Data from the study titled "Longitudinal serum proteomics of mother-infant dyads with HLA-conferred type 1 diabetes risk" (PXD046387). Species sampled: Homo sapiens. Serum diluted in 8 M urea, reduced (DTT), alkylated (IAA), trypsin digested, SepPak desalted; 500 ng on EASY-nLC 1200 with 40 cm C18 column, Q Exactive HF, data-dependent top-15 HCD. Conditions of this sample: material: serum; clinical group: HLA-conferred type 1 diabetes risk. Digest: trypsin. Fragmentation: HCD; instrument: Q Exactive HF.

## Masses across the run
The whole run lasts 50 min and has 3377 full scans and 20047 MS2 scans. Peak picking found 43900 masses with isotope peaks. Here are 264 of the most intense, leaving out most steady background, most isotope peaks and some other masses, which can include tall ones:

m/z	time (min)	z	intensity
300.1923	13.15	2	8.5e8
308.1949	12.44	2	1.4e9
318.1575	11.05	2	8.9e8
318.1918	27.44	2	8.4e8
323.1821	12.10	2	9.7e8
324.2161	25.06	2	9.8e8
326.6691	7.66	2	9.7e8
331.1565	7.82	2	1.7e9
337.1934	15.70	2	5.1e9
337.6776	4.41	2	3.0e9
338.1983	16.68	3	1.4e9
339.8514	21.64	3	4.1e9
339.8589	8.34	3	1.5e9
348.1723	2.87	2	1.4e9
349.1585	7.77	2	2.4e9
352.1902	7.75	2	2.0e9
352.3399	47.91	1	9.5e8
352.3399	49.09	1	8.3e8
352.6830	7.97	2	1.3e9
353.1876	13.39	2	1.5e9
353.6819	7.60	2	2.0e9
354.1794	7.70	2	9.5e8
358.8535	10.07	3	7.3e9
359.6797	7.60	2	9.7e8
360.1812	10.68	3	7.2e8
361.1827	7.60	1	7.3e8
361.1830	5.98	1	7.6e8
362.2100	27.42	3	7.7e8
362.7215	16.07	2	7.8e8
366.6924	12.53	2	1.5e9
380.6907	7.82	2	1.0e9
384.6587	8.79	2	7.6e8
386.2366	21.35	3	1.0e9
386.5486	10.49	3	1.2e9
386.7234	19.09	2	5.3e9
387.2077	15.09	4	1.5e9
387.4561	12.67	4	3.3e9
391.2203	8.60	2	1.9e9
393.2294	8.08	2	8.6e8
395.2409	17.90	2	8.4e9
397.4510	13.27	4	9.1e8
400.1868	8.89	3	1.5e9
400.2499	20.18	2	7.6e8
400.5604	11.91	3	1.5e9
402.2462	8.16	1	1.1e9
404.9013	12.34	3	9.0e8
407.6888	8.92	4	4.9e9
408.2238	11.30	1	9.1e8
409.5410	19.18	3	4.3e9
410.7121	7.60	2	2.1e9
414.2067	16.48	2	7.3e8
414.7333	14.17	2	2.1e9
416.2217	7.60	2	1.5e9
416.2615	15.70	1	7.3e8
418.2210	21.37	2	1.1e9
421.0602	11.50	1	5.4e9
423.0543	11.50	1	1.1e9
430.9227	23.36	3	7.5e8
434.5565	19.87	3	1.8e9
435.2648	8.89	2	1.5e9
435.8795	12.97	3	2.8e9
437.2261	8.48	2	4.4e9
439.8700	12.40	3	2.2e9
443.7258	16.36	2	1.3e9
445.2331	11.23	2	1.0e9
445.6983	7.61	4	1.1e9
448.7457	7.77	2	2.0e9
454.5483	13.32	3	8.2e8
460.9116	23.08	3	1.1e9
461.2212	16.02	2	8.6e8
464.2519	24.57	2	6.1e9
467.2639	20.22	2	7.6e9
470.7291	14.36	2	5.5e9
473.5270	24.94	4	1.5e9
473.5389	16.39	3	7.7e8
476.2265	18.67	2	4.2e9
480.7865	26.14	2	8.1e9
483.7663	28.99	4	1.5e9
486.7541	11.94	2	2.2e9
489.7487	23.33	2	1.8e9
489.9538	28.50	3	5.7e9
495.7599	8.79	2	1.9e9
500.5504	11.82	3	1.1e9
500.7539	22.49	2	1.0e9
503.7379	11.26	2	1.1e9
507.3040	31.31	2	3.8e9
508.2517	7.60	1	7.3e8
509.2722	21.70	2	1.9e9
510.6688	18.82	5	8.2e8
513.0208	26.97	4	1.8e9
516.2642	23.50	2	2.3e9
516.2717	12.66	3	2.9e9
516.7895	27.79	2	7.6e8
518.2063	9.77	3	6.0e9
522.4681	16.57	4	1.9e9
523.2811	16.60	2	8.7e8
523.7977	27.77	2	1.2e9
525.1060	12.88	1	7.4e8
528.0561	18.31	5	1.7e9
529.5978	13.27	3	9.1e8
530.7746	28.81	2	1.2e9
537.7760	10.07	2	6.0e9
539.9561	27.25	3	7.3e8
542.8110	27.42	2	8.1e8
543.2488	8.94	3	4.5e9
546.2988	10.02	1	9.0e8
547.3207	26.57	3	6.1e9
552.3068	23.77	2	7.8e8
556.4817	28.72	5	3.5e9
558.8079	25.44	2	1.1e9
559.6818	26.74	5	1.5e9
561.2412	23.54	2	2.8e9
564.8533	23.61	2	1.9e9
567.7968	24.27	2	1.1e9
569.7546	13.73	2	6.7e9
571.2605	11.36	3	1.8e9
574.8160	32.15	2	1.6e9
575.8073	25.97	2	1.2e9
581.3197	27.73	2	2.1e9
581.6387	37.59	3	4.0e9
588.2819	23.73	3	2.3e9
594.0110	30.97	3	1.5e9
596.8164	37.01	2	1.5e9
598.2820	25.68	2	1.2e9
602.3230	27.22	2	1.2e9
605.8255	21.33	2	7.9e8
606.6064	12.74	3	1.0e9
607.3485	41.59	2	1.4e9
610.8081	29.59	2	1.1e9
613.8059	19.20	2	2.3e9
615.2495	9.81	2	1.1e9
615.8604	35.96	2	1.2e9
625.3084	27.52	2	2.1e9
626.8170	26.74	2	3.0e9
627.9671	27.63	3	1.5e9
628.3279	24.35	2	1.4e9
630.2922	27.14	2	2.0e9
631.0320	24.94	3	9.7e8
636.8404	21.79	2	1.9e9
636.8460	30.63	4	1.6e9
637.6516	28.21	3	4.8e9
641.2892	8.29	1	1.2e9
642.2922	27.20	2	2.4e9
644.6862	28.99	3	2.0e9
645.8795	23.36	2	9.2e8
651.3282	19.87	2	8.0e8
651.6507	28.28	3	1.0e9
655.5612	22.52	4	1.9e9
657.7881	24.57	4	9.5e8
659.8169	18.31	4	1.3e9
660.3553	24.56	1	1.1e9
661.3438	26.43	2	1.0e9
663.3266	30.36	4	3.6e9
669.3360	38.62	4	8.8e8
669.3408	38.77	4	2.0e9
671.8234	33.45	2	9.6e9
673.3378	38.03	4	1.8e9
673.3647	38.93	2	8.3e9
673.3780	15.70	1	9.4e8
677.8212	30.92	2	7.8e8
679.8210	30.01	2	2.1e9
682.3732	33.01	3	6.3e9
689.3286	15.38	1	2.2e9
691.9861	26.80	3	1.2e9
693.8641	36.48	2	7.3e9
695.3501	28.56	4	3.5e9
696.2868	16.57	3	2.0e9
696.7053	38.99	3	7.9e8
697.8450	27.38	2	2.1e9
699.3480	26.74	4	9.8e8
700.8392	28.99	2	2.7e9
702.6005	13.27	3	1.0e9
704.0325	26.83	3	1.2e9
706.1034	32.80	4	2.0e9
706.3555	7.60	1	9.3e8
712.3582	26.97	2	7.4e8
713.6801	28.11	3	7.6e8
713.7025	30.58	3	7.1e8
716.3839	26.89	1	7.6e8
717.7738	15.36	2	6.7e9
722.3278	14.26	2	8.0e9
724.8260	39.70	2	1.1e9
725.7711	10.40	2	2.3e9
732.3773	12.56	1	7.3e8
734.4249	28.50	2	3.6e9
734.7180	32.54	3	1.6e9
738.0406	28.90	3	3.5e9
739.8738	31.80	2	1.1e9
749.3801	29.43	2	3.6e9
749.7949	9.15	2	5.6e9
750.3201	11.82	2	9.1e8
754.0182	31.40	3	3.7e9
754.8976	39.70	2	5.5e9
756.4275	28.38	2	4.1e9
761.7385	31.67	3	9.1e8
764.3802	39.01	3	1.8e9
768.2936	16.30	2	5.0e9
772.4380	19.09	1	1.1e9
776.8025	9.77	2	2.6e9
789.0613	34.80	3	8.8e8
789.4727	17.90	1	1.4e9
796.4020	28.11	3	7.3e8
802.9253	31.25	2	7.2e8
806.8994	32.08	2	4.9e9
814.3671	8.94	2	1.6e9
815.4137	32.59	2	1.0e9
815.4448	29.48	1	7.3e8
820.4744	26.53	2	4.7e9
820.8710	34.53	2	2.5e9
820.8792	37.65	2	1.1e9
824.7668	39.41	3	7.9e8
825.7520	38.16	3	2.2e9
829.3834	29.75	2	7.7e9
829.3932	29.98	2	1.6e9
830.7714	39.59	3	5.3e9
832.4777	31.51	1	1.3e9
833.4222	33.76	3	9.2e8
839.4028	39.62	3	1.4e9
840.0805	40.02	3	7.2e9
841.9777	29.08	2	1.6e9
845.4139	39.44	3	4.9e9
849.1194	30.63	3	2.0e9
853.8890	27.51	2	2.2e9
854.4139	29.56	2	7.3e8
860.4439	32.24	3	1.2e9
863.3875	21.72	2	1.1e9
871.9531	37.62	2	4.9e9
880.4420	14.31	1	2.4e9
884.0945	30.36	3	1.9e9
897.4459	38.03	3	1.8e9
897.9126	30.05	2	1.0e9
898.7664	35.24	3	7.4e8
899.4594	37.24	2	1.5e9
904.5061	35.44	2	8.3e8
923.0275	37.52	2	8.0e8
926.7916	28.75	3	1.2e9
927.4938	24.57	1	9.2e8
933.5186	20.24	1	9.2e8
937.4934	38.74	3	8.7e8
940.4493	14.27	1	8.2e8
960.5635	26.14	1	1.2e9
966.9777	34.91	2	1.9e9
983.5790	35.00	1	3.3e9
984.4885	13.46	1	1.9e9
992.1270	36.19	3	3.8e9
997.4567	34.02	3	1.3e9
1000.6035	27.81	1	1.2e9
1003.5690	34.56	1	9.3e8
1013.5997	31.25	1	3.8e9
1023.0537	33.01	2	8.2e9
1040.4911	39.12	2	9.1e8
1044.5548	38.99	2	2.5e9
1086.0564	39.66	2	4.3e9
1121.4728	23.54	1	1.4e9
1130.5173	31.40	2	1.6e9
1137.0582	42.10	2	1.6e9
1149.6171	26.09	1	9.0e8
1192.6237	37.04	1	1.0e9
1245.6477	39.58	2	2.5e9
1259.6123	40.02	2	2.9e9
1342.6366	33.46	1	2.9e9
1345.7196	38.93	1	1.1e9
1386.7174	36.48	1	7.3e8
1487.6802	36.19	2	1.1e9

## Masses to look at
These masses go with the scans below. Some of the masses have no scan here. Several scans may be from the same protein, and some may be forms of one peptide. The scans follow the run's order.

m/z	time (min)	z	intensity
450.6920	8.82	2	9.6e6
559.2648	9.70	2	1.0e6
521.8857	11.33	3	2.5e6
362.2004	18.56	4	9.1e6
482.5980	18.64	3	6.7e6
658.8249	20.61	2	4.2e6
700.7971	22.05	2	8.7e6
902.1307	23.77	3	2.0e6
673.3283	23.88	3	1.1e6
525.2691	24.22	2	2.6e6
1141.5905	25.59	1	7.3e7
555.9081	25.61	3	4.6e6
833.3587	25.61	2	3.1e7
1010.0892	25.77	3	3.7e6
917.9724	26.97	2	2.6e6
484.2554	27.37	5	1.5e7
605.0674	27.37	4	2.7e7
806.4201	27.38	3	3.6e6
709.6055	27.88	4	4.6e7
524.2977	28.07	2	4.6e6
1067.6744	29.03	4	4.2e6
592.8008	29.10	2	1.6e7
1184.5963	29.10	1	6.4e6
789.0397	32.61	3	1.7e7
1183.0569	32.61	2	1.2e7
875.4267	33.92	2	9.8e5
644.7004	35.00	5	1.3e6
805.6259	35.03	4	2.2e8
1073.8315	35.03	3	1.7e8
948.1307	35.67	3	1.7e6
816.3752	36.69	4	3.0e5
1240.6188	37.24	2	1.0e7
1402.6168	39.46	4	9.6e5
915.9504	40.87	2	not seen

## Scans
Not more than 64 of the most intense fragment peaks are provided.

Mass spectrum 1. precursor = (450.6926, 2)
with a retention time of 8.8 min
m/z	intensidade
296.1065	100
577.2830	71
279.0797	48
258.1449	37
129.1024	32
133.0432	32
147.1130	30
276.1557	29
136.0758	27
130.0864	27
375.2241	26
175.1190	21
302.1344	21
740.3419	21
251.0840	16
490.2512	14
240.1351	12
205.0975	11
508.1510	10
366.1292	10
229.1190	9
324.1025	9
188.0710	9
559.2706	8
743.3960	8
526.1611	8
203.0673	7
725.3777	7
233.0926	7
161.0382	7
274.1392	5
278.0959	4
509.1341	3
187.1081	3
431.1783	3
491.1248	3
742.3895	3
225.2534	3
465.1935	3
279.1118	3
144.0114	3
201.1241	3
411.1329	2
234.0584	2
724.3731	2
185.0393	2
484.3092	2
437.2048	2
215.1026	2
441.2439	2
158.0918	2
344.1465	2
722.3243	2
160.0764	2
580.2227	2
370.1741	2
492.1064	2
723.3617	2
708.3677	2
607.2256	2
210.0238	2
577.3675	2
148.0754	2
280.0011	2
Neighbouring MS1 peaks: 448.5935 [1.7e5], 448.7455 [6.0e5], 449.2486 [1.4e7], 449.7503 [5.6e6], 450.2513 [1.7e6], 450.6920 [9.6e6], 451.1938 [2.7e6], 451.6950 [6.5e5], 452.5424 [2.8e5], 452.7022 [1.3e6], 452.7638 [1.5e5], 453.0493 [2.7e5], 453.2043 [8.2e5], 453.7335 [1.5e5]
Best match: C(+57.02)YSDVEK
How sure: 99%
Could also be: nothing close
From: Hemopexin (HPX, P02790)
Matched peaks: 129.10 y1-H2O, 130.09 y1-NH3, 133.04 a1, 136.08 immonium Y, 147.11 y1, 187.11 internal DV-CO, 201.12 internal VE-CO, 203.07 internal SD, 215.10 internal DV, 229.12 internal VE, 258.14 y2-H2O, 276.16 y2, 296.11 a2, 302.13 internal SDV, 324.10 b2, 344.15 internal DVE, 366.13 internal YSD, 375.22 y3, 411.13 b3, 431.18 internal SDVE, 490.25 y4, 508.15 b4-H2O, 526.16 b4, 559.27 y5-H2O, 577.28 y5, 740.34 y6

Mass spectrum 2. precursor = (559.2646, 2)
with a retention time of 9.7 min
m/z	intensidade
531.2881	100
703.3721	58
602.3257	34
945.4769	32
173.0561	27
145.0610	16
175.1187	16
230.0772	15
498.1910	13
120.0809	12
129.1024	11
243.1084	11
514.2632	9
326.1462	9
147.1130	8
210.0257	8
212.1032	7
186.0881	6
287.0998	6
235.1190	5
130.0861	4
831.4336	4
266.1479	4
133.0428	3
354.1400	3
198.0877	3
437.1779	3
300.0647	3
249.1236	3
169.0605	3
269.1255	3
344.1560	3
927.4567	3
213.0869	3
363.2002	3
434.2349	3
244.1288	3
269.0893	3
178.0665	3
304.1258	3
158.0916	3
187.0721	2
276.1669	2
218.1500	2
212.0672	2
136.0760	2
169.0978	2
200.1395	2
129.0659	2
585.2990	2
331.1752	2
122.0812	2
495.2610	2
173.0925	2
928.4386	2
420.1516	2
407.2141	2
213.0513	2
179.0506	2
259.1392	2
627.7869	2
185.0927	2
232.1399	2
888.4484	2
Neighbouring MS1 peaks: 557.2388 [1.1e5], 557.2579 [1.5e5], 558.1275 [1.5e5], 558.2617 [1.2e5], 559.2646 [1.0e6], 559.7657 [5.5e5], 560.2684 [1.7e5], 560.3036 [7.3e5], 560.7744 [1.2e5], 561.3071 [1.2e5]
Best match: (+43.01)-EGGQTAPASTR
How sure: 90%
Could also be: nothing close
From: Gelsolin (GSN, P06396)
Matched peaks: 145.06 a1, 158.09 y1-NH3, 169.10 internal AP, 173.06 b1, 173.09 internal TA, 175.12 y1, 186.09 internal GQ, 212.07 b2-H2O, 230.08 b2, 243.11 internal GGQ, 259.14 y2-NH3, 266.15 y5^2+, 269.09 b3-H2O, 276.17 y2, 287.10 b3, 344.16 internal GGQT, 363.20 y3, 407.21 y8-H2O^2+, 434.23 y4, 498.19 b5-H2O, 514.26 y5-NH3, 531.29 y5, 585.30 y6-NH3, 602.33 y6, 703.37 y7, 831.43 y8, 888.45 y9, 927.46 y10-H2O, 928.44 y10-NH3, 945.48 y10

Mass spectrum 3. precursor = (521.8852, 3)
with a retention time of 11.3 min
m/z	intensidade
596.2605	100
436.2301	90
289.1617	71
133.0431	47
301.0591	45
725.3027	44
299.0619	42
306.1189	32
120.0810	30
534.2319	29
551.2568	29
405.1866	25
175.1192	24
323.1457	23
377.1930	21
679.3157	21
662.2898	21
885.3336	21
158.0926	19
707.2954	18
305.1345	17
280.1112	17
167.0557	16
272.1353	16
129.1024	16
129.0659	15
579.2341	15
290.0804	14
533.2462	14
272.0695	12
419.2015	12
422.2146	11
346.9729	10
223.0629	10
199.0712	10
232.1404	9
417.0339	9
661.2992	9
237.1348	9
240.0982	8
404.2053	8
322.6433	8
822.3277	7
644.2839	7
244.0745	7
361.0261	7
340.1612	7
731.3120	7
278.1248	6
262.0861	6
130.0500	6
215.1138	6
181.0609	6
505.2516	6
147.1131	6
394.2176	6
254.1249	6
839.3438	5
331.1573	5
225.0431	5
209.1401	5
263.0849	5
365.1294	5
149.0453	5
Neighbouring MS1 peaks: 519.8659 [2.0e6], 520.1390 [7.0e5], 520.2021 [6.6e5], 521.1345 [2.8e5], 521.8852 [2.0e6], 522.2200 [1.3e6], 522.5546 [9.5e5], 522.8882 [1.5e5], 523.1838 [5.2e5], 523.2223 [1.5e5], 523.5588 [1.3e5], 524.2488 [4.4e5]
Best match: QGHVEQC(+57.02)EC(+57.02)FGGR
How sure: 99%
Could also be: nothing close
From: Hepatocyte growth factor activator serine protease (HGFAC, Q04756)
Matched peaks: 120.08 immonium F, 133.04 immonium C(cam), 158.09 a2, 175.12 y1, 209.14 internal HV-CO, 215.11 y2-NH3, 232.14 y2, 237.13 internal HV, 262.09 internal C(+57.02)E-CO, 272.07 internal C(+57.02)E-H2O, 272.14 y3-NH3, 289.16 y3, 290.08 internal C(+57.02)E, 305.13 b3-H2O, 306.12 b3-NH3, 323.15 b3, 331.16 b6-H2O^2+, 340.16 b6^2+, 365.13 internal C(+57.02)FG, 394.22 a4, 404.21 b4-H2O, 405.19 b4-NH3, 419.20 y4-NH3, 422.21 b4, 436.23 y4, 533.25 b5-H2O, 534.23 b5-NH3, 551.26 b5, 579.23 y5-NH3, 596.26 y5, 661.30 b6-H2O, 662.29 b6-NH3, 679.32 b6, 707.30 y6-H2O, 725.30 y6, 839.34 b7, 885.33 y7

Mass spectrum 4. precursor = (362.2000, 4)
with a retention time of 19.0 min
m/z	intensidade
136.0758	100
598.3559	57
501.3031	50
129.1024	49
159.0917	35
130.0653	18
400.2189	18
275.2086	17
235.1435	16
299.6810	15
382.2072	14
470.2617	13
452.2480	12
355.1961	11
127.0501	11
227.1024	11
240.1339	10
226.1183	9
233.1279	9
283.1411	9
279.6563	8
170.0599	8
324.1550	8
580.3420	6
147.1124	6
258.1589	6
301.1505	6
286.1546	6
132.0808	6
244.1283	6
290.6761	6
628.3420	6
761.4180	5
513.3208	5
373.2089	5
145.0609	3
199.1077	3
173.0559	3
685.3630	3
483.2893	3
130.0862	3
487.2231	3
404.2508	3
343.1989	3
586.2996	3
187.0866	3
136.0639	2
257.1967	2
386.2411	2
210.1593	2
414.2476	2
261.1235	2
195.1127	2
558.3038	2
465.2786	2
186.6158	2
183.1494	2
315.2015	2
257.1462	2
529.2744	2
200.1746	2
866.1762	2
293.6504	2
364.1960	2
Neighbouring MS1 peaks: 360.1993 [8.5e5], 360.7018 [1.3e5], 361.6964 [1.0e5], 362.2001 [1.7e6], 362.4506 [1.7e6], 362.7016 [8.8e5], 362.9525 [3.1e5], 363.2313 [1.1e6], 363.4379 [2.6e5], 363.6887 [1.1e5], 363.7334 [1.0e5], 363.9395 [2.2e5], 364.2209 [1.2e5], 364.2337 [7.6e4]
Best match: GDKVWVYPPEKK
How sure: 99%
Could also be: nothing close
From: Hemopexin (HPX, P02790)
Matched peaks: 129.10 y1-H2O, 130.09 y1-NH3, 136.08 immonium Y, 145.06 a2, 147.11 y1, 159.09 immonium W, 173.06 b2, 195.11 internal PP, 199.11 internal PE-CO, 227.10 internal PE, 233.13 internal YP-CO, 244.13 internal DK, 257.20 y2-H2O, 258.16 internal VW-CO, 261.12 internal YP, 275.21 y2, 283.14 b3-H2O, 286.15 internal VW, 290.68 y5-H2O^2+, 293.65 b5^2+, 299.68 y5^2+, 301.15 b3, 324.16 internal PPE, 343.20 internal DKV, 355.20 internal PEK, 382.21 b4-H2O, 386.24 y3-H2O, 400.22 b4, 404.25 y3, 414.25 internal KVW, 452.25 internal PPEK, 483.29 y4-H2O, 501.30 y4, 513.32 internal KVWV, 529.27 internal DKVW, 558.30 a5, 580.34 y5-H2O, 586.30 b5, 598.36 y5, 685.36 b6, 761.42 y6

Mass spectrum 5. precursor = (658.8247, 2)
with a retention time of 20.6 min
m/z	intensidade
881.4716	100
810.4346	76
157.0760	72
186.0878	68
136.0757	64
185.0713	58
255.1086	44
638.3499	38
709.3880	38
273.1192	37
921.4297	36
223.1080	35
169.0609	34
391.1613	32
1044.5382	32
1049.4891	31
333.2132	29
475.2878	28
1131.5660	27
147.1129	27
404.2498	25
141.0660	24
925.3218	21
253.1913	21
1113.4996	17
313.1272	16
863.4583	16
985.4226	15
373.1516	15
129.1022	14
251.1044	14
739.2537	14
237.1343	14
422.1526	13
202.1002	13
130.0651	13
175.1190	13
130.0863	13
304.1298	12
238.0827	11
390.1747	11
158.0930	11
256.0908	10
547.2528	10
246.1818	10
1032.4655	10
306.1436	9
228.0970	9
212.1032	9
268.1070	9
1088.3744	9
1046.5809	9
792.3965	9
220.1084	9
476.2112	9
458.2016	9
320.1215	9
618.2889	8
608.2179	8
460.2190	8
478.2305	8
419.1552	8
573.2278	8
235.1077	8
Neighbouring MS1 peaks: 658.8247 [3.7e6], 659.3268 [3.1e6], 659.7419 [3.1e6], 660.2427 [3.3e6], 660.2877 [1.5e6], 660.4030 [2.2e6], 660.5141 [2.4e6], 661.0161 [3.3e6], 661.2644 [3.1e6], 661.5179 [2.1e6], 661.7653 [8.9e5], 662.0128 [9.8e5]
Best match: ANSYATAYAASVK
How sure: 99%
Could also be: nothing close
From: Immunoglobulin heavy variable 3-73 (IGHV3-73, A0A0B4J1V6)
Matched peaks: 129.10 y1-H2O, 130.09 y1-NH3, 136.08 immonium Y, 147.11 y1, 158.09 a2, 169.06 b2-NH3, 186.09 b2, 223.11 internal SY-CO, 235.11 internal YA, 246.18 y2, 251.10 internal SY, 255.11 b3-H2O, 256.09 b3-NH3, 273.12 b3, 306.14 internal AYA, 333.21 y3, 404.25 y4, 419.16 b4-NH3, 475.29 y5, 638.35 y6, 709.39 y7, 810.43 y8, 863.46 y9-H2O, 881.47 y9, 1044.54 y10, 1131.57 y11

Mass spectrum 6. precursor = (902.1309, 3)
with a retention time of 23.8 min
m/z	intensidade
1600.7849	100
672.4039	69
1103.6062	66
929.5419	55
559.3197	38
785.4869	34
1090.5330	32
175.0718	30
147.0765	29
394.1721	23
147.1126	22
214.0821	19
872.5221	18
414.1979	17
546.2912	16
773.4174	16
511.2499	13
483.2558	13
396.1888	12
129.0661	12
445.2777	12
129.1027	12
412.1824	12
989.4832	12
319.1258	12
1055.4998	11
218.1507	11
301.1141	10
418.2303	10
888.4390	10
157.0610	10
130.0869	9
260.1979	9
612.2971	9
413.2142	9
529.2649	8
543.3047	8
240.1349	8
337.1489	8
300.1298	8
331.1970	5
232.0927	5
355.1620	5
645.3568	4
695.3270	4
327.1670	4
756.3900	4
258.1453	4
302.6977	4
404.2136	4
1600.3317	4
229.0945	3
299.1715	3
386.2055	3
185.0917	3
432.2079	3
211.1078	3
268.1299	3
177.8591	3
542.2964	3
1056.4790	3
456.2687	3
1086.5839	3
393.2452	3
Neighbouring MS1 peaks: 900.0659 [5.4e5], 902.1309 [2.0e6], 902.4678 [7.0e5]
Best match: QVWSLREGKQ(+0.98)VGSGVTTDQVQAEAK at M+2
How sure: 85%
Could also be: anything else (15%)
From: Immunoglobulin mu heavy chain (P0DOX6)
Matched peaks: 129.10 y1-H2O, 130.09 y1-NH3, 147.11 y1, 211.11 b2-NH3, 218.15 y2, 240.13 internal GVT-H2O, 258.15 internal GVT, 299.17 internal VQA, 418.23 y4, 529.26 y5-NH3, 543.30 internal WSLR, 546.29 y5, 645.36 y6, 756.39 y7-NH3, 773.42 y7, 888.44 y8, 989.48 y9, 1090.53 y10, 1600.78 y16-H2O

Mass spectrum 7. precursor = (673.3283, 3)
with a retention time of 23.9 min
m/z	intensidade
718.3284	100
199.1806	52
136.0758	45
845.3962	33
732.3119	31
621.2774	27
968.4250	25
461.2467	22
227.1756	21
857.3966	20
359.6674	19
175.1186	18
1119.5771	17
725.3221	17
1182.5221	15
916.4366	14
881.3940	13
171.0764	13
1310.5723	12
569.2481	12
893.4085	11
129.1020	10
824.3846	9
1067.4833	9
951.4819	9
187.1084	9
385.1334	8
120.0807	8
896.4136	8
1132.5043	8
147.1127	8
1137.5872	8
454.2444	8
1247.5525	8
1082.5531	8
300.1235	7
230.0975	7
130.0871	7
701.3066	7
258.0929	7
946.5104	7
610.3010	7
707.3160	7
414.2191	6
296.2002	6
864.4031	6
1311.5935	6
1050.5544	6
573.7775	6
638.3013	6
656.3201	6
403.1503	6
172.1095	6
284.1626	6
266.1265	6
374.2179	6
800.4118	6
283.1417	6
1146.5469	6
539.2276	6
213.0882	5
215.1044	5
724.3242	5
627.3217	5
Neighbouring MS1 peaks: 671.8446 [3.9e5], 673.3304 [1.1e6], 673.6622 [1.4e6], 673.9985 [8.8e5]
Best match: LLSVSAHQDVSYPC(+57.02)SGAAR
How sure: 99%
Could also be: nothing close
From: Collagen alpha-2(XI) chain (COL11A2, P13942)
Matched peaks: 136.08 immonium Y, 175.12 y1, 187.11 internal SV, 199.18 a2, 215.10 internal DV, 227.18 b2, 230.10 internal PC(+57.02)-CO, 258.09 internal PC(+57.02), 266.13 internal HQ, 296.20 b3-H2O, 359.67 y7^2+, 374.22 y4, 461.25 y5, 621.28 y6, 701.31 y7-NH3, 718.33 y7, 724.32 y13^2+, 881.39 y8, 896.41 y17^2+, 951.48 b9, 968.43 y9, 1050.55 b10, 1067.48 y10, 1119.58 b11-H2O, 1137.59 b11, 1182.52 y11, 1310.57 y12

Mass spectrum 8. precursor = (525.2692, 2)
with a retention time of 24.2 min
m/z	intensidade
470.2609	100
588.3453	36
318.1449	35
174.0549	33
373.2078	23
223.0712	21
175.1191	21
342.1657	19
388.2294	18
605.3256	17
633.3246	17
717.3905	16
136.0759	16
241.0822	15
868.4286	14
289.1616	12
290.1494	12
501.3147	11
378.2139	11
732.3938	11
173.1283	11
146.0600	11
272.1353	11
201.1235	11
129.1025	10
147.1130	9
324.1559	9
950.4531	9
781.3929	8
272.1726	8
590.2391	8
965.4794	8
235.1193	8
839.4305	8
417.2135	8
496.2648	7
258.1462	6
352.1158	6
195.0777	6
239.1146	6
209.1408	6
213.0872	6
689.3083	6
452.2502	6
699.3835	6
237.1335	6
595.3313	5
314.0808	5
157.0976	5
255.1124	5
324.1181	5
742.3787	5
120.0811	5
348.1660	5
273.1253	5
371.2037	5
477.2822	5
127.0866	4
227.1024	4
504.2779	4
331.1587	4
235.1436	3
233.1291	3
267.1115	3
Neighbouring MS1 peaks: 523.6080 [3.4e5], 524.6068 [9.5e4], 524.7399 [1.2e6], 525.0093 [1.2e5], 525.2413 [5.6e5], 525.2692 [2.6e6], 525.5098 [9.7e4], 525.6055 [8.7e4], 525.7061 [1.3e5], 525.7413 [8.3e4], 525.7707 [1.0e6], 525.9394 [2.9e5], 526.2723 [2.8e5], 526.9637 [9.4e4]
Best match: VW(+31.99)VYPPEK
How sure: 90%
Could also be: nothing close
From: Hemopexin (HPX, P02790)
Matched peaks: 129.10 y1-H2O, 136.08 immonium Y, 147.11 y1, 258.15 y2-H2O, 290.15 a2, 318.14 b2, 324.16 internal PPE, 373.21 y3, 417.21 b3, 452.25 y4-H2O, 470.26 y4, 633.32 y5, 732.39 y6, 950.45 y7

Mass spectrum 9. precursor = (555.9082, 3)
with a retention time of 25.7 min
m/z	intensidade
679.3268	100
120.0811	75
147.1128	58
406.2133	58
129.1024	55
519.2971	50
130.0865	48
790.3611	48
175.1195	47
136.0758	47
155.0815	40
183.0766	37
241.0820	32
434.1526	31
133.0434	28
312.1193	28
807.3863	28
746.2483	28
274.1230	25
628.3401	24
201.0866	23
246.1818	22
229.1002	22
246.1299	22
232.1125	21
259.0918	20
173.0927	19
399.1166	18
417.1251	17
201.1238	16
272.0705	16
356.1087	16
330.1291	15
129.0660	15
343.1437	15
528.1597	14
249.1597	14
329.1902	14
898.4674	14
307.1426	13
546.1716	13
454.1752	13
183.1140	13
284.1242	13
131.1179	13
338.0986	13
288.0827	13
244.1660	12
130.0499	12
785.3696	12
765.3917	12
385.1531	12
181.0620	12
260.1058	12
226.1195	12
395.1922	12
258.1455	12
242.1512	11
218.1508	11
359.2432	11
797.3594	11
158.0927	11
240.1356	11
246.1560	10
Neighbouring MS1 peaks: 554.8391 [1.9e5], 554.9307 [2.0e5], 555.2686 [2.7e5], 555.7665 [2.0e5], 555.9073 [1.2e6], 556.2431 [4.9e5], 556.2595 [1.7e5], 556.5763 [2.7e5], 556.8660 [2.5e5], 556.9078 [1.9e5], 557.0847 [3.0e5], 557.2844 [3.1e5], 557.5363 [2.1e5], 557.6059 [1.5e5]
Best match: EAEEDGDLQC(+57.02)LC(+57.02)VK
How sure: 99%
Could also be: nothing close
From: Platelet factor 4 (PF4, P02776) (or a close relative)
Matched peaks: 129.10 y1-H2O, 130.09 y1-NH3, 133.04 immonium C(cam), 147.11 y1, 173.09 a2, 183.08 b2-H2O, 201.09 b2, 246.18 y2, 288.08 internal DGD, 312.12 b3-H2O, 330.13 b3, 406.21 y3, 417.13 internal EDGD, 434.15 internal C(+57.02)LC(+57.02), 519.30 y4, 679.33 y5, 746.25 b7, 790.36 y6-NH3, 807.39 y6

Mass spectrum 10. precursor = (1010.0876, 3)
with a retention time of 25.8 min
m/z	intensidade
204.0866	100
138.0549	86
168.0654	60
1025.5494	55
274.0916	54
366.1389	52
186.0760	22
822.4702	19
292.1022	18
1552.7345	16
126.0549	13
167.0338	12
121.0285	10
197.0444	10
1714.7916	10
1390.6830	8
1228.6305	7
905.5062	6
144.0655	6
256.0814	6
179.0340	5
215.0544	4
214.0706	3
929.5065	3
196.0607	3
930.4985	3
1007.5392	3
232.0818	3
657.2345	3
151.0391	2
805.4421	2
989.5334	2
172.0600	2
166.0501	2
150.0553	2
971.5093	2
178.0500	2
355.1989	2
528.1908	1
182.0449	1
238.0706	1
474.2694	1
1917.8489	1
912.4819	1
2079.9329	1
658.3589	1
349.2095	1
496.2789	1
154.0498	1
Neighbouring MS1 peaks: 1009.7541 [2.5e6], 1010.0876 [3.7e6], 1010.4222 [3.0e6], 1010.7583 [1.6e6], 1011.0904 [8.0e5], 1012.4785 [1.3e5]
Best match: VLN(+2204.77)FTTK at M+1
How sure: 90%
Could also be: nothing close
From: Complement component C6 (C6, P13671)
Matched peaks: 138.05 HexNAc fragment oxonium, 144.07 HexNAc fragment oxonium, 168.07 HexNAc-2H2O oxonium, 186.08 HexNAc-H2O oxonium, 204.09 HexNAc oxonium, 274.09 NeuAc-H2O oxonium, 292.10 NeuAc oxonium, 349.21 y3, 366.14 HexHexNAc oxonium, 474.27 b4, 496.28 y4, 528.19 Hex2HexNAc oxonium, 657.23 HexHexNAcNeuAc oxonium, 658.36 b6-H2O, 822.47 Y0, 1025.55 Y1, 1228.63 Y2, 1390.68 Y3, 1552.73 Y4, 1714.79 Y5

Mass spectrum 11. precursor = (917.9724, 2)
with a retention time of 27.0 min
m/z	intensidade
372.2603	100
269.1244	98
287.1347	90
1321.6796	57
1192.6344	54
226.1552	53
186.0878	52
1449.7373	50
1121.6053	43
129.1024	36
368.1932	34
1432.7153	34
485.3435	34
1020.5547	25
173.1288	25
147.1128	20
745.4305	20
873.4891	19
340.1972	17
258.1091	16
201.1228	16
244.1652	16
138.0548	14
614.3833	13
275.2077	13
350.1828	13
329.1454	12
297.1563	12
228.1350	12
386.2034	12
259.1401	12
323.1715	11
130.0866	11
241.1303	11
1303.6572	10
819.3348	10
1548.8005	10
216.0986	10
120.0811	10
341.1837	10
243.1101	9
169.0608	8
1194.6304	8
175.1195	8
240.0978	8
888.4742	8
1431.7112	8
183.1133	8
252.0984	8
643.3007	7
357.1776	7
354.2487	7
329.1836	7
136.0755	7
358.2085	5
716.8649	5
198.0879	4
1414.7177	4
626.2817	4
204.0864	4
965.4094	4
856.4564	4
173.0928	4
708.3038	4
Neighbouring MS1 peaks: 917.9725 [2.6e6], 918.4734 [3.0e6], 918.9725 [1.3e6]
Best match: ANTVQEATFQMELPKK
How sure: 99%
Could also be: nothing close
From: Inter-alpha-trypsin inhibitor heavy chain H4 (ITIH4, Q14624)
Matched peaks: 120.08 immonium F, 129.10 y1-H2O, 130.09 y1-NH3, 147.11 y1, 169.06 b2-NH3, 173.09 internal AT, 173.13 internal TV-CO, 183.11 internal TV-H2O, 186.09 b2, 198.09 internal NT-H2O, 201.12 internal TV, 216.10 internal NT, 226.16 internal PK, 228.14 internal VQ, 240.10 internal QE-H2O, 258.11 internal QE, 259.14 a3, 269.12 b3-H2O, 275.21 y2, 287.13 b3, 329.15 internal QEA, 329.18 internal TVQ, 354.25 y3-H2O, 357.18 internal VQE, 358.21 a4, 368.19 b4-H2O, 372.26 y3, 386.20 b4, 485.34 y4, 614.38 y5, 626.28 b6-NH3, 643.30 b6, 716.86 y12-NH3^2+, 745.43 y6, 856.46 y7-NH3, 873.49 y7, 1020.55 y8, 1121.61 y9, 1192.63 y10, 1303.66 y11-H2O, 1321.68 y11, 1432.72 y12-NH3, 1449.74 y12, 1548.80 y13

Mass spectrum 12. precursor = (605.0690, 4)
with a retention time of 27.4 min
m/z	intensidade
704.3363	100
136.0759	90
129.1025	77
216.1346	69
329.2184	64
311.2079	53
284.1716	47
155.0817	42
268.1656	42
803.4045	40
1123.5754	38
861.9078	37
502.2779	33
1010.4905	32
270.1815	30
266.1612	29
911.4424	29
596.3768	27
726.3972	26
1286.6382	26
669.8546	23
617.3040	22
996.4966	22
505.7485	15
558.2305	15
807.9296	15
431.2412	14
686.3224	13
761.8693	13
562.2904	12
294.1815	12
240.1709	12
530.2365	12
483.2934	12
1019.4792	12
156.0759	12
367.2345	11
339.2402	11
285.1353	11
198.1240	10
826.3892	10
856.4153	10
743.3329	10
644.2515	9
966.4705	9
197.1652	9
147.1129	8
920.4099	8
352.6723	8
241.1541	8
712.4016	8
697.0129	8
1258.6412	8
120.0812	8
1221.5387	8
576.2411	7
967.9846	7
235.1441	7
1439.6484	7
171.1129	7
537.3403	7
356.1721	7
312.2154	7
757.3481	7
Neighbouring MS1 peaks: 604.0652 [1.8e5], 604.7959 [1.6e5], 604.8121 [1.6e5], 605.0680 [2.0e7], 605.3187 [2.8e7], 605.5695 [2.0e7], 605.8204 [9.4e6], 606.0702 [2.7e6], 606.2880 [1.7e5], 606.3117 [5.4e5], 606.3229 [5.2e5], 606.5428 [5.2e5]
Best match: SKLPGIVAEGRDDLYVSDAFHK
How sure: 99%
Could also be: nothing close
From: Antithrombin-III (SERPINC1, P01008)
Matched peaks: 120.08 immonium F, 129.10 y1-H2O, 136.08 immonium Y, 147.11 y1, 155.08 internal PG, 171.11 internal GI, 198.12 b2-H2O, 216.13 b2, 266.16 y2-H2O, 268.17 internal LPG, 270.18 internal GIV, 284.17 y2, 285.14 internal FH, 311.21 b3-H2O, 329.22 b3, 339.24 internal KLP, 352.67 y6^2+, 356.17 internal AFH, 367.23 internal PGIV, 431.24 y3, 483.29 b5, 502.28 y4, 596.38 b6, 617.30 y5, 669.85 b13^2+, 686.32 y6-H2O, 697.01 y19^3+, 704.34 y6, 726.40 b14^2+, 761.87 y13^2+, 803.40 y7, 807.93 b15^2+, 826.39 y14^2+, 861.91 y15^2+, 911.44 y16^2+, 966.47 y8, 967.98 y17^2+, 996.50 y18^2+

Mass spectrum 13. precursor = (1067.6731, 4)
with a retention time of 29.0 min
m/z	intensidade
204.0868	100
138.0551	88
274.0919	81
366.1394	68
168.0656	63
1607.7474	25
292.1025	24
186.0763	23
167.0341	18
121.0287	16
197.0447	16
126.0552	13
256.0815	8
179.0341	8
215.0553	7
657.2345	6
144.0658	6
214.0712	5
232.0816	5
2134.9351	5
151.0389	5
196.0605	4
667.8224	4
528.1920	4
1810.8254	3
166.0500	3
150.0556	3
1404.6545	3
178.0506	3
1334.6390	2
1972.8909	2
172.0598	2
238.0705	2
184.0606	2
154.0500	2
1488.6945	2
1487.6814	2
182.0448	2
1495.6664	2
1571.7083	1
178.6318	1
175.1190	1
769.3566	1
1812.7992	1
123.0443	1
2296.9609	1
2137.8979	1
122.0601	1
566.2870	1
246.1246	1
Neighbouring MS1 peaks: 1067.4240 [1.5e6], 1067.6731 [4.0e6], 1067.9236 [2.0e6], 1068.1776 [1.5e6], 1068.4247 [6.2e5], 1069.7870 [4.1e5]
Best match: unknown

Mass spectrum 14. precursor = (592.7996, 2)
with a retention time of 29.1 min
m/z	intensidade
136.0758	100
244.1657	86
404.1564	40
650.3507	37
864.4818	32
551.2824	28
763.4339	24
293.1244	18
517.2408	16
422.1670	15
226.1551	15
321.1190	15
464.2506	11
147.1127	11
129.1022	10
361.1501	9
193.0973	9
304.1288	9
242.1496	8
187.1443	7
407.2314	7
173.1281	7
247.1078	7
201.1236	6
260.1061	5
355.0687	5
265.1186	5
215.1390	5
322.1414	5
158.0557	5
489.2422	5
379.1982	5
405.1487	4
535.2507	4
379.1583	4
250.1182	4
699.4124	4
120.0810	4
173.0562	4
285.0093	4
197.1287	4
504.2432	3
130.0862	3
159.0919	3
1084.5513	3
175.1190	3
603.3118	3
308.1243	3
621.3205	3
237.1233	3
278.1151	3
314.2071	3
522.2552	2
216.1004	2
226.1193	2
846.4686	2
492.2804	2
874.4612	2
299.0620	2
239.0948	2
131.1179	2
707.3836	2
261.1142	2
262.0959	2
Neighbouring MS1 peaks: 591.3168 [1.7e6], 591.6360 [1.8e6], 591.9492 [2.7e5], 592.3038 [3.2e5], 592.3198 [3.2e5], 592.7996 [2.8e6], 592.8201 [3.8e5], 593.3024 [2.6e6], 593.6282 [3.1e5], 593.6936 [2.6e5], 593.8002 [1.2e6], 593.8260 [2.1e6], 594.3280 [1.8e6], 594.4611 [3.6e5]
Best match: (+43.01)-GGYTLVSGYPK
How sure: 90%
Could also be: nothing close
From: Hemopexin (HPX, P02790)
Matched peaks: 129.10 y1-H2O, 130.09 y1-NH3, 136.08 immonium Y, 147.11 y1, 158.06 b2, 187.14 internal TL-CO, 197.13 internal TL-H2O, 215.14 internal TL, 226.16 y2-H2O, 237.12 internal YT-CO, 244.17 y2, 247.11 internal YT-H2O, 265.12 internal YT, 293.12 a3, 304.13 internal GYT-H2O, 308.12 internal SGY, 314.21 internal TLV, 321.12 b3, 322.14 internal GYT, 404.16 b4-H2O, 407.23 y3, 422.17 b4, 464.25 y4, 517.24 b5-H2O, 535.25 b5, 551.28 y5, 650.35 y6, 763.43 y7, 846.47 y8-H2O, 864.48 y8

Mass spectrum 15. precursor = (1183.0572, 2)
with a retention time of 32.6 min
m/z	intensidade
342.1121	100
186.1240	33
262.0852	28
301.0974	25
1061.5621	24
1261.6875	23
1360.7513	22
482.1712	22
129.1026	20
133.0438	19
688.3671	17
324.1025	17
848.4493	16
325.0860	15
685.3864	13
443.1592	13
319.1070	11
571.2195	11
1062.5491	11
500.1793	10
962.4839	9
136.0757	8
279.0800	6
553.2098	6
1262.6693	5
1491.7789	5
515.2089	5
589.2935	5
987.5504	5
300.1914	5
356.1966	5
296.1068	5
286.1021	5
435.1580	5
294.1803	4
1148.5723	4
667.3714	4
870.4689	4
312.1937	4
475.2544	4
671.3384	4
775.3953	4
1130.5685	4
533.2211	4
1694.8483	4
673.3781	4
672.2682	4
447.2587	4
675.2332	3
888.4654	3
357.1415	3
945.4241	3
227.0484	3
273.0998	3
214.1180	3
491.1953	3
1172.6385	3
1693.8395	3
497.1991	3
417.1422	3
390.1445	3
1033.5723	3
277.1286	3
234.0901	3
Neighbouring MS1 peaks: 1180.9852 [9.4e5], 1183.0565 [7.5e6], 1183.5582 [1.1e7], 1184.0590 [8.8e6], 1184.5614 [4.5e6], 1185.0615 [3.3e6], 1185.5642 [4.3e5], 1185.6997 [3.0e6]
Best match: STGKPTLYNVSLVMSDTAGTC(+57.02)Y
How sure: 99%
Could also be: nothing close
From: Immunoglobulin mu heavy chain (P0DOX6)
Matched peaks: 133.04 immonium C(cam), 136.08 immonium Y, 186.12 internal GK, 214.12 internal NV, 234.09 internal TC(+57.02)-CO, 262.09 internal TC(+57.02), 294.18 internal PTL-H2O, 300.19 internal VSL, 301.10 internal GTC(+57.02)-H2O, 312.19 internal PTL, 319.11 internal GTC(+57.02), 324.10 y2-H2O, 342.11 y2, 356.20 b4-H2O, 390.14 internal AGTC(+57.02), 443.16 y3, 475.25 internal PTLY, 482.17 y4-H2O, 500.18 y4, 553.21 y5-H2O, 571.22 y5, 589.29 internal PTLYN, 667.37 b7-H2O, 672.27 y6, 685.39 b7, 688.37 internal PTLYNV, 848.45 b8, 962.48 b9, 1033.57 a10, 1061.56 b10, 1130.57 b11-H2O, 1148.57 b11, 1261.69 b12, 1360.75 b13, 1491.78 b14, 1693.84 b16, 1694.85 b16 isotope

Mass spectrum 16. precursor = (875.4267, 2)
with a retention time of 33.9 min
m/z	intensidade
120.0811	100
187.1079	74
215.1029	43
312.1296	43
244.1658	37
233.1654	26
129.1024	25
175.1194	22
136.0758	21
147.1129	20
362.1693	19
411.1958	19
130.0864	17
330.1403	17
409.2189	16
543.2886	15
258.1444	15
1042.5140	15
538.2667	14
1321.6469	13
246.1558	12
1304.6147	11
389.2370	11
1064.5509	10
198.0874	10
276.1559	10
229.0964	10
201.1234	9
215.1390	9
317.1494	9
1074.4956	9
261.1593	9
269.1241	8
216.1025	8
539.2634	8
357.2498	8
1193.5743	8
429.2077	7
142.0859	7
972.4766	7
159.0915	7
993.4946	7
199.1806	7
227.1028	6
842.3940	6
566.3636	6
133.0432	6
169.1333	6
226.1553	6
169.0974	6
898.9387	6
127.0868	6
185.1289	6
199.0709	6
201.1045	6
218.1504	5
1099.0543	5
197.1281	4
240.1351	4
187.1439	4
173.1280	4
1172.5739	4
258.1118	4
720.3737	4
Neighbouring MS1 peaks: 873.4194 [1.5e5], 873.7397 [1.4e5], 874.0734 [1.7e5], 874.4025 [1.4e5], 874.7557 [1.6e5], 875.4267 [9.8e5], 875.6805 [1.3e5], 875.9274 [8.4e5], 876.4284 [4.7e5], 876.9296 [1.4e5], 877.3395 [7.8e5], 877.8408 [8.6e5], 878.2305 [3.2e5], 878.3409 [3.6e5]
Best match: (+43.01)-ANTVQEATFQMELPK
How sure: 85%
Could also be: anything else (15%)
From: Inter-alpha-trypsin inhibitor heavy chain H4 (ITIH4, Q14624)
Matched peaks: 120.08 immonium F, 129.10 y1-H2O, 130.09 y1-NH3, 147.11 y1, 226.16 y2-H2O, 229.10 b2, 244.17 y2, 312.13 b3-H2O, 330.14 b3, 357.25 y3, 411.20 b4-H2O, 429.21 b4, 539.26 b5-H2O, 993.49 y8, 1064.55 y9, 1193.57 y10, 1304.61 y11-NH3, 1321.65 y11

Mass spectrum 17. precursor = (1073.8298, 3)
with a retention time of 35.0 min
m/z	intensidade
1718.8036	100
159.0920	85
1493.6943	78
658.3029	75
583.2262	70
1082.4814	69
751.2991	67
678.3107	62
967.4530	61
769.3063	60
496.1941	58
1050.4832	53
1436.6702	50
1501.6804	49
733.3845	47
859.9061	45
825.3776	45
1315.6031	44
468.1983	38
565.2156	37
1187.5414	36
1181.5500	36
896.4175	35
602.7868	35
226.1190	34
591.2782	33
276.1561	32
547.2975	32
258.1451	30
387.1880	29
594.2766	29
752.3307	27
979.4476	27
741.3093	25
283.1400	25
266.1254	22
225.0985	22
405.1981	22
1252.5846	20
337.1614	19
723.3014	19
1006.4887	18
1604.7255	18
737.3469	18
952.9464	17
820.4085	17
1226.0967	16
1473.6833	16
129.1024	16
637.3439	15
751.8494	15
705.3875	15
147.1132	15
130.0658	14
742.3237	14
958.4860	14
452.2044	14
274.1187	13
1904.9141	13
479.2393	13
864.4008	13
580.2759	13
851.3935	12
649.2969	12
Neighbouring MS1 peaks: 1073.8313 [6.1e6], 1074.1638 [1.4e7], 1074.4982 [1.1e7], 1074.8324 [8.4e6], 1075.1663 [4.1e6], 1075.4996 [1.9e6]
Best match: DGWHSWPIAHQWPQGPSAVDAAFSWEEK
How sure: 99%
Could also be: nothing close
From: Hemopexin (HPX, P02790)
Matched peaks: 129.10 y1-H2O, 147.11 y1, 159.09 immonium W, 225.10 internal HS, 226.12 internal PQ, 258.15 y2-H2O, 266.13 internal HQ, 274.12 internal SW, 276.16 y2, 283.14 internal PQG, 337.16 internal AHQ, 387.19 y3-H2O, 405.20 y3, 452.20 internal HQW, 468.20 a4, 496.19 b4, 547.30 internal PIAHQ, 565.22 b5-H2O, 583.23 b5, 591.28 y4, 594.28 b10^2+, 649.30 b11-H2O^2+, 658.30 b11^2+, 678.31 y5, 733.38 internal PIAHQW, 741.31 a6, 751.30 b6-H2O, 769.31 b6, 825.38 y6, 851.39 y16-NH3^2+, 859.91 y16^2+, 896.42 y7, 952.95 y17^2+, 967.45 y8, 979.45 b8, 1050.48 b9, 1082.48 y9, 1181.55 y10, 1187.54 b10, 1226.10 y22^2+, 1252.58 y11, 1315.60 b11, 1436.67 y13, 1473.68 a12, 1493.69 y14, 1501.68 b12, 1604.73 y15-NH3, 1718.80 y16

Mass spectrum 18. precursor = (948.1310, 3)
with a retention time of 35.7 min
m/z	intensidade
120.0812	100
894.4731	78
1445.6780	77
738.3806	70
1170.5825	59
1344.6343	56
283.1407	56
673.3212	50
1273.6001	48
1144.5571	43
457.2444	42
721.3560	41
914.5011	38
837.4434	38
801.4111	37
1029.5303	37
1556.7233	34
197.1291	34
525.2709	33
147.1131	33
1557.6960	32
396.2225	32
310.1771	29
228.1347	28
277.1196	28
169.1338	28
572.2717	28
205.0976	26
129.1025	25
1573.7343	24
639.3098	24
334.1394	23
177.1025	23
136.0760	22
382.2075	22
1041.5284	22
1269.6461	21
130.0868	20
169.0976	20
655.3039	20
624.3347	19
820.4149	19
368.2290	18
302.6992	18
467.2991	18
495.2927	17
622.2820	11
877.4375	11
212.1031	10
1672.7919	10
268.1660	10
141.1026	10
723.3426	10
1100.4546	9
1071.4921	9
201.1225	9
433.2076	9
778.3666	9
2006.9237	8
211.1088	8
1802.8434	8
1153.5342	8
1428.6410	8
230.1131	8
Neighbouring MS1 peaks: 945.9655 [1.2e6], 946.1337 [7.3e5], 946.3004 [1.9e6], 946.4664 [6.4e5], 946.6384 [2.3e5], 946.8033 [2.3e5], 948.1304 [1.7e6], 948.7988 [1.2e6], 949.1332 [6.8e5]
Best match: PVANLENVGFEVQTAEDDLKTDFYK
How sure: 55%
Could also be: VPANLENVGFEVQTAEDDLKTDFYK (20%); anything else (25%)
Matched peaks for the first candidate: 120.08 immonium F, 129.10 y1-H2O, 130.09 y1-NH3, 136.08 immonium Y, 147.11 y1, 169.13 a2, 177.10 internal GF-CO, 197.13 b2, 205.10 internal GF, 212.10 internal QT-H2O, 228.13 internal NL, 230.11 internal QT, 268.17 b3, 277.12 internal FE, 310.18 y2, 334.14 internal GFE, 382.21 b4, 433.21 internal VGFE, 457.24 y3, 467.30 a5, 495.29 b5, 572.27 y4, 624.33 b6, 655.30 y5-H2O, 673.32 y5, 721.36 b7-NH3, 723.34 y12^2+, 738.38 b7, 778.37 y13-H2O^2+, 801.41 y6, 820.41 b8-NH3, 837.44 b8, 877.44 b9-NH3, 894.47 b9, 914.50 y7, 1029.53 y8, 1041.53 b10, 1144.56 y9, 1170.58 b11, 1269.65 b12, 1273.60 y10, 1344.63 y11, 1428.64 y12-NH3, 1445.68 y12, 1556.72 y13-NH3, 1573.73 y13, 1672.79 y14

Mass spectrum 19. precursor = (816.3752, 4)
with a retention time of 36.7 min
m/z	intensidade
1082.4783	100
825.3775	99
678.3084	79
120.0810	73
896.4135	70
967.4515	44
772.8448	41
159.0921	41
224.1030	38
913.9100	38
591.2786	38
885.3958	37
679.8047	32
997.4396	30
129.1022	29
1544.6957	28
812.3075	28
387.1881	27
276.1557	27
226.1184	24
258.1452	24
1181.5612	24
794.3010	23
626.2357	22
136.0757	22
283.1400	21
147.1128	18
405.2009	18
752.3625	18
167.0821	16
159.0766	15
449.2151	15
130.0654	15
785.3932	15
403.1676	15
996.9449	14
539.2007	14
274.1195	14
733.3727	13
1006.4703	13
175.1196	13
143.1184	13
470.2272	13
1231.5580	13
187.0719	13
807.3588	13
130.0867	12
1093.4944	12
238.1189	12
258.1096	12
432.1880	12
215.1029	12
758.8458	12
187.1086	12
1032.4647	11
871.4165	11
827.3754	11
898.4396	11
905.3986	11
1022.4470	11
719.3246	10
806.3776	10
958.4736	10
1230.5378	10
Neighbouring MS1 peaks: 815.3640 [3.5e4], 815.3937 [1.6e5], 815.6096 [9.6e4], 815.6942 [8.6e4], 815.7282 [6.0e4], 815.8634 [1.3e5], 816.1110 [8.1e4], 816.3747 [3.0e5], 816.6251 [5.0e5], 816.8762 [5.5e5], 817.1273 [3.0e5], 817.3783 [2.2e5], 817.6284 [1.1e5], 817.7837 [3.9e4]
Against scan 17, the neutral mass is about 43.00 Da heavier. Recurring here: scan 17's y3, y4, y5, y6, y7, y8, y9 and y10. Shifted by that mass: that scan's b4 to 539.20, b5 to 626.24, b6 to 812.31, b8 to 1022.45, b9 to 1093.49.
Best match: (+43.01)-DGWHSWPIAHQWPQGPSAVDAAFSWEEK
How sure: 75%
Could also be: anything else (25%)
From: Hemopexin (HPX, P02790), if the peptide is right
Matched peaks: 120.08 immonium F, 129.10 y1-H2O, 130.09 y1-NH3, 147.11 y1, 159.08 internal SA, 159.09 immonium W, 187.07 internal DA, 187.11 internal VD-CO, 215.10 internal VD, 226.12 internal PQ, 258.11 internal DAA, 258.15 y2-H2O, 274.12 internal SW, 276.16 y2, 283.14 internal PQG, 387.19 y3-H2O, 405.20 y3, 470.23 internal PSAVD, 539.20 b4, 591.28 y4, 626.24 b5, 678.31 y5, 679.80 b11^2+, 733.37 internal PIAHQW, 772.84 b12^2+, 794.30 b6-H2O, 807.36 y6-H2O, 812.31 b6, 825.38 y6, 885.40 b14^2+, 896.41 y7, 905.40 b15-NH3^2+, 913.91 b15^2+, 967.45 y8, 996.94 b17-H2O^2+, 997.44 b17-NH3^2+, 1022.45 b8, 1032.46 b18-H2O^2+, 1082.48 y9, 1093.49 b9, 1181.56 y10, 1230.54 b10, 1544.70 b12

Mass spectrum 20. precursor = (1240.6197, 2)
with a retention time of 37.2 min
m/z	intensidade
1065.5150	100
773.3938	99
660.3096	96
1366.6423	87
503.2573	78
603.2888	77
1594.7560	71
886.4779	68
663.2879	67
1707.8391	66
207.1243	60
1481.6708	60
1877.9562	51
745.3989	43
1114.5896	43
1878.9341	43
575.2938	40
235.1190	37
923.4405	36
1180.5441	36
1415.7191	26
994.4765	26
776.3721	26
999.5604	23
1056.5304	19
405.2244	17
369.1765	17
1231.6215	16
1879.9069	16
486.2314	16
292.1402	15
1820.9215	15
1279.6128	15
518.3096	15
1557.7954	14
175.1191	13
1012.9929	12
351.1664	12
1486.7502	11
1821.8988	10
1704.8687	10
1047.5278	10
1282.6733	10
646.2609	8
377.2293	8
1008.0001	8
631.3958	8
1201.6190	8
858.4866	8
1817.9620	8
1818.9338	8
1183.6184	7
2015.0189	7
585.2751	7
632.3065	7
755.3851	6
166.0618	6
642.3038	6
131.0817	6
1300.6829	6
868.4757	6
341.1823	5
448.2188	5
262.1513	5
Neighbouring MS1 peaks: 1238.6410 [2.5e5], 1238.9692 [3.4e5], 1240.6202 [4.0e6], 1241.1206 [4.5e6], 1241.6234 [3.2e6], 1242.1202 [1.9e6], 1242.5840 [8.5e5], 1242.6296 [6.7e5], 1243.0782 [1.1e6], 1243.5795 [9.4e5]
Best match: (-18.01)-EVGTPHGIILDSVDAAFIC(+57.02)PGSSR
How sure: 70%
Could also be: anything else (30%)
From: Hemopexin (HPX, P02790), if the peptide is right
Matched peaks: 175.12 y1, 207.12 internal PH-CO, 235.12 internal PH, 262.15 y2, 292.14 internal PHG, 341.18 a4, 351.17 b4-H2O, 369.18 b4, 405.22 internal PHGI, 448.22 b5-H2O, 486.23 y5-NH3, 503.26 y5, 518.31 internal PHGII, 575.29 a6, 585.28 b6-H2O, 603.29 b6, 631.40 internal PHGIIL, 642.30 b7-H2O, 646.26 y6-NH3, 660.31 b7, 663.29 y6, 745.40 a8, 755.39 b8-H2O, 773.39 b8, 776.37 y7, 858.49 a9, 868.48 b9-H2O, 886.48 b9, 923.44 y8, 994.48 y9, 999.56 b10, 1008.00 y19^2+, 1047.53 y20-H2O^2+, 1056.53 y20^2+, 1065.52 y10, 1114.59 b11, 1180.54 y11, 1183.62 b12-H2O, 1201.62 b12, 1231.62 p-H2O^2+, 1279.61 y12, 1282.67 b13-H2O, 1300.68 b13, 1366.64 y13, 1415.72 b14, 1481.67 y14, 1486.75 b15, 1557.80 b16, 1594.76 y15, 1704.87 b17, 1707.84 y16, 1820.92 y17, 1877.96 y18, 2015.02 y19

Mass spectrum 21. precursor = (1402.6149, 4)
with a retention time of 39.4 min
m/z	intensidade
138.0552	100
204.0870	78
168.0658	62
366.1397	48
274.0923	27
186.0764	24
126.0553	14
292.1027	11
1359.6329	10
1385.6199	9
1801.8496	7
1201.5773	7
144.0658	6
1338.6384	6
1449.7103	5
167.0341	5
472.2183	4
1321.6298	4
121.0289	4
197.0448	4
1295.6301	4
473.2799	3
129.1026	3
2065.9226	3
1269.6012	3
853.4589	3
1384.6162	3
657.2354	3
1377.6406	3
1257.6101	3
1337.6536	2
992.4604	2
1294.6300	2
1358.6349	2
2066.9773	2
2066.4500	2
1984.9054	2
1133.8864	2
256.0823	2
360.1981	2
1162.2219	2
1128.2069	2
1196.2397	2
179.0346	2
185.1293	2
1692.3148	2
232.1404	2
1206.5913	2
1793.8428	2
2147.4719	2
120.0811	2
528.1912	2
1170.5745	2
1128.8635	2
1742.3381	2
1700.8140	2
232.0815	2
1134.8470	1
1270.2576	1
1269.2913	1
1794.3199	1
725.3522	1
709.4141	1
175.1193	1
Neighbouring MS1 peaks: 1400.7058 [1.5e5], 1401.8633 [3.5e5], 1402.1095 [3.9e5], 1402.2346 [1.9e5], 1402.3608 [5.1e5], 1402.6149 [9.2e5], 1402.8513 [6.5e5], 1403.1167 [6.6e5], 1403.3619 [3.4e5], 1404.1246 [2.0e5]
Best match: AREDIFMETLKDIVEYYNDSNGSHVLQGR, glycosylated (about 2206 Da of glycan, composition uncertain), taking the precursor as the M+2 isotope peak
How sure: 90%
Could also be: nothing close
From: Zinc-alpha-2-glycoprotein (AZGP1, P25311)
Matched peaks: 120.08 immonium F, 138.06 HexNAc fragment oxonium, 144.07 HexNAc fragment oxonium, 168.07 HexNAc-2H2O oxonium, 175.12 y1, 186.08 HexNAc-H2O oxonium, 204.09 HexNAc oxonium, 232.14 y2, 274.09 NeuAc-H2O oxonium, 292.10 NeuAc oxonium, 360.20 y3, 366.14 HexHexNAc oxonium, 472.22 b4, 473.28 y4, 528.19 Hex2HexNAc oxonium, 657.24 HexHexNAcNeuAc oxonium, 709.41 y6, 725.35 b12^2+, 853.46 y8, 992.46 b8, 1133.89 Y0^3+, 1201.58 Y1^3+, 1206.59 b10, 1269.29 Y2^3+, 1449.71 b12, 1801.85 Y1^2+, 2065.92 y18

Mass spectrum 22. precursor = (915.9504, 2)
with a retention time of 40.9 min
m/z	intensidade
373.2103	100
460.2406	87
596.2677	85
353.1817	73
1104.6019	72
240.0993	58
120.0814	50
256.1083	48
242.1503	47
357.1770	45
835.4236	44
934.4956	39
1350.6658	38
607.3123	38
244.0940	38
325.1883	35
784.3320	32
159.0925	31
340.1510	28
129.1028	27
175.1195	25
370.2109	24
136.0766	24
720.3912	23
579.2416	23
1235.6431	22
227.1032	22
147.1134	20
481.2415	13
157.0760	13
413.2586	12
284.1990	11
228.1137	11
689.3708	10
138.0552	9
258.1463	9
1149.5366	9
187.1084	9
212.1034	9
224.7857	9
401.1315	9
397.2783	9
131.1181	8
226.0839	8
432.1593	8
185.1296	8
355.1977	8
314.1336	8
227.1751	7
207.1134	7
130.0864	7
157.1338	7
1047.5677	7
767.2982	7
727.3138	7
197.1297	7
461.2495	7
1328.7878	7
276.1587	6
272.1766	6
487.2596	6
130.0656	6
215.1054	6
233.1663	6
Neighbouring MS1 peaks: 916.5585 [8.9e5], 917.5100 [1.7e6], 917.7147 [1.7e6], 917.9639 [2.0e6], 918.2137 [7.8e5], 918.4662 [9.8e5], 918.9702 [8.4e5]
Best match: (-18.01)-EQLQDMGLVDLFSPEK
How sure: 75%
Could also be: anything else (25%)
From: Antithrombin-III (SERPINC1, P01008), if the peptide is right
Matched peaks: 120.08 immonium F, 129.10 y1-H2O, 130.09 y1-NH3, 147.11 y1, 187.11 internal VD-CO, 212.10 a2, 215.11 internal VD, 227.10 internal PE, 240.10 b2, 242.15 internal QL, 244.09 internal QD, 258.15 y2-H2O, 276.16 y2, 314.13 internal SPE, 325.19 a3, 353.18 b3, 355.20 y3-H2O, 357.18 internal LQD, 370.21 internal QLQ, 373.21 y3, 432.16 internal QDMG, 460.24 y4, 481.24 b4, 579.24 b5-NH3, 596.27 b5, 607.31 y5, 720.39 y6, 727.31 b6, 767.30 b7-NH3, 784.33 b7, 835.42 y7, 934.50 y8, 1047.57 y9, 1104.60 y10, 1235.64 y11, 1350.67 y12

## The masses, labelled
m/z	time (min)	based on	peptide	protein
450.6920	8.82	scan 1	C(+57.02)YSDVEK	HPX
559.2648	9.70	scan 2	(+43.01)-EGGQTAPASTR	GSN
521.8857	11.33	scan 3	QGHVEQC(+57.02)EC(+57.02)FGGR	HGFAC
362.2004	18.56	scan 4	GDKVWVYPPEKK	HPX
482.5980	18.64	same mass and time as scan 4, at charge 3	GDKVWVYPPEKK	HPX
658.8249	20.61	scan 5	ANSYATAYAASVK	IGHV3-73
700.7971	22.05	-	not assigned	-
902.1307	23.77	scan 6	QVWSLREGKQ(+0.98)VGSGVTTDQVQAEAK at M+2	Immunoglobulin mu heavy chain (P0DOX6)
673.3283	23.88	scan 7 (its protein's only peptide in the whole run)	LLSVSAHQDVSYPC(+57.02)SGAAR	COL11A2 (rests on one peptide)
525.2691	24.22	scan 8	VW(+31.99)VYPPEK	HPX
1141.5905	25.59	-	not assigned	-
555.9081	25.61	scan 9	EAEEDGDLQC(+57.02)LC(+57.02)VK	PF4 (or a close relative)
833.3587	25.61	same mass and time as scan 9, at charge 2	EAEEDGDLQC(+57.02)LC(+57.02)VK	PF4 (or a close relative)
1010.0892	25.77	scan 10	VLN(+2204.77)FTTK at M+1	C6
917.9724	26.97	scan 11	ANTVQEATFQMELPKK	ITIH4
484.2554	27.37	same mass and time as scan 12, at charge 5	SKLPGIVAEGRDDLYVSDAFHK	SERPINC1
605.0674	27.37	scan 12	SKLPGIVAEGRDDLYVSDAFHK	SERPINC1
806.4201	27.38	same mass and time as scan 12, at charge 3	SKLPGIVAEGRDDLYVSDAFHK	SERPINC1
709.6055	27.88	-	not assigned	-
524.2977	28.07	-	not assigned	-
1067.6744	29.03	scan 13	not assigned	-
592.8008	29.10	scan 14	(+43.01)-GGYTLVSGYPK	HPX
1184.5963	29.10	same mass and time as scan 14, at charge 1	(+43.01)-GGYTLVSGYPK	HPX
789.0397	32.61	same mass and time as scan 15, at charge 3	STGKPTLYNVSLVMSDTAGTC(+57.02)Y	Immunoglobulin mu heavy chain (P0DOX6)
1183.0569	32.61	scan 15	STGKPTLYNVSLVMSDTAGTC(+57.02)Y	Immunoglobulin mu heavy chain (P0DOX6)
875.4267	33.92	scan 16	(+43.01)-ANTVQEATFQMELPK	ITIH4
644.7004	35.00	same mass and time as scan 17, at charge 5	DGWHSWPIAHQWPQGPSAVDAAFSWEEK	HPX
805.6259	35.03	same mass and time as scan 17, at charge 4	DGWHSWPIAHQWPQGPSAVDAAFSWEEK	HPX
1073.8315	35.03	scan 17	DGWHSWPIAHQWPQGPSAVDAAFSWEEK	HPX
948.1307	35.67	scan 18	PVANLENVGFEVQTAEDDLKTDFYK (uncertain)	-
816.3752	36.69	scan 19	(+43.01)-DGWHSWPIAHQWPQGPSAVDAAFSWEEK (uncertain)	HPX, if the peptide is right
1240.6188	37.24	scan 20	(-18.01)-EVGTPHGIILDSVDAAFIC(+57.02)PGSSR (uncertain)	HPX, if the peptide is right
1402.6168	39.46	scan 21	AREDIFMETLKDIVEYYNDSNGSHVLQGR with an N-glycan of about 2206 Da, composition not settled, taking the precursor as the M+2 isotope peak	AZGP1
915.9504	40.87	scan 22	(-18.01)-EQLQDMGLVDLFSPEK (uncertain)	SERPINC1, if the peptide is right

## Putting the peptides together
- Scans 1, 4, 8, 14 and 17: 5 peptides of Hemopexin (HPX, P02790). These scans cover residues 113-124, 290-317, 333-343 and 435-441 of its 462 residues. Scans 19 and 20 may belong here too.
- Scans 6 and 15: 2 peptides of Immunoglobulin mu heavy chain (P0DOX6). These scans cover residues 268-292 and 555-576 of its 576 residues.
- Scans 11 and 16: 2 peptides of Inter-alpha-trypsin inhibitor heavy chain H4 (ITIH4, Q14624). These scans cover residues 61-76 of its 930 residues.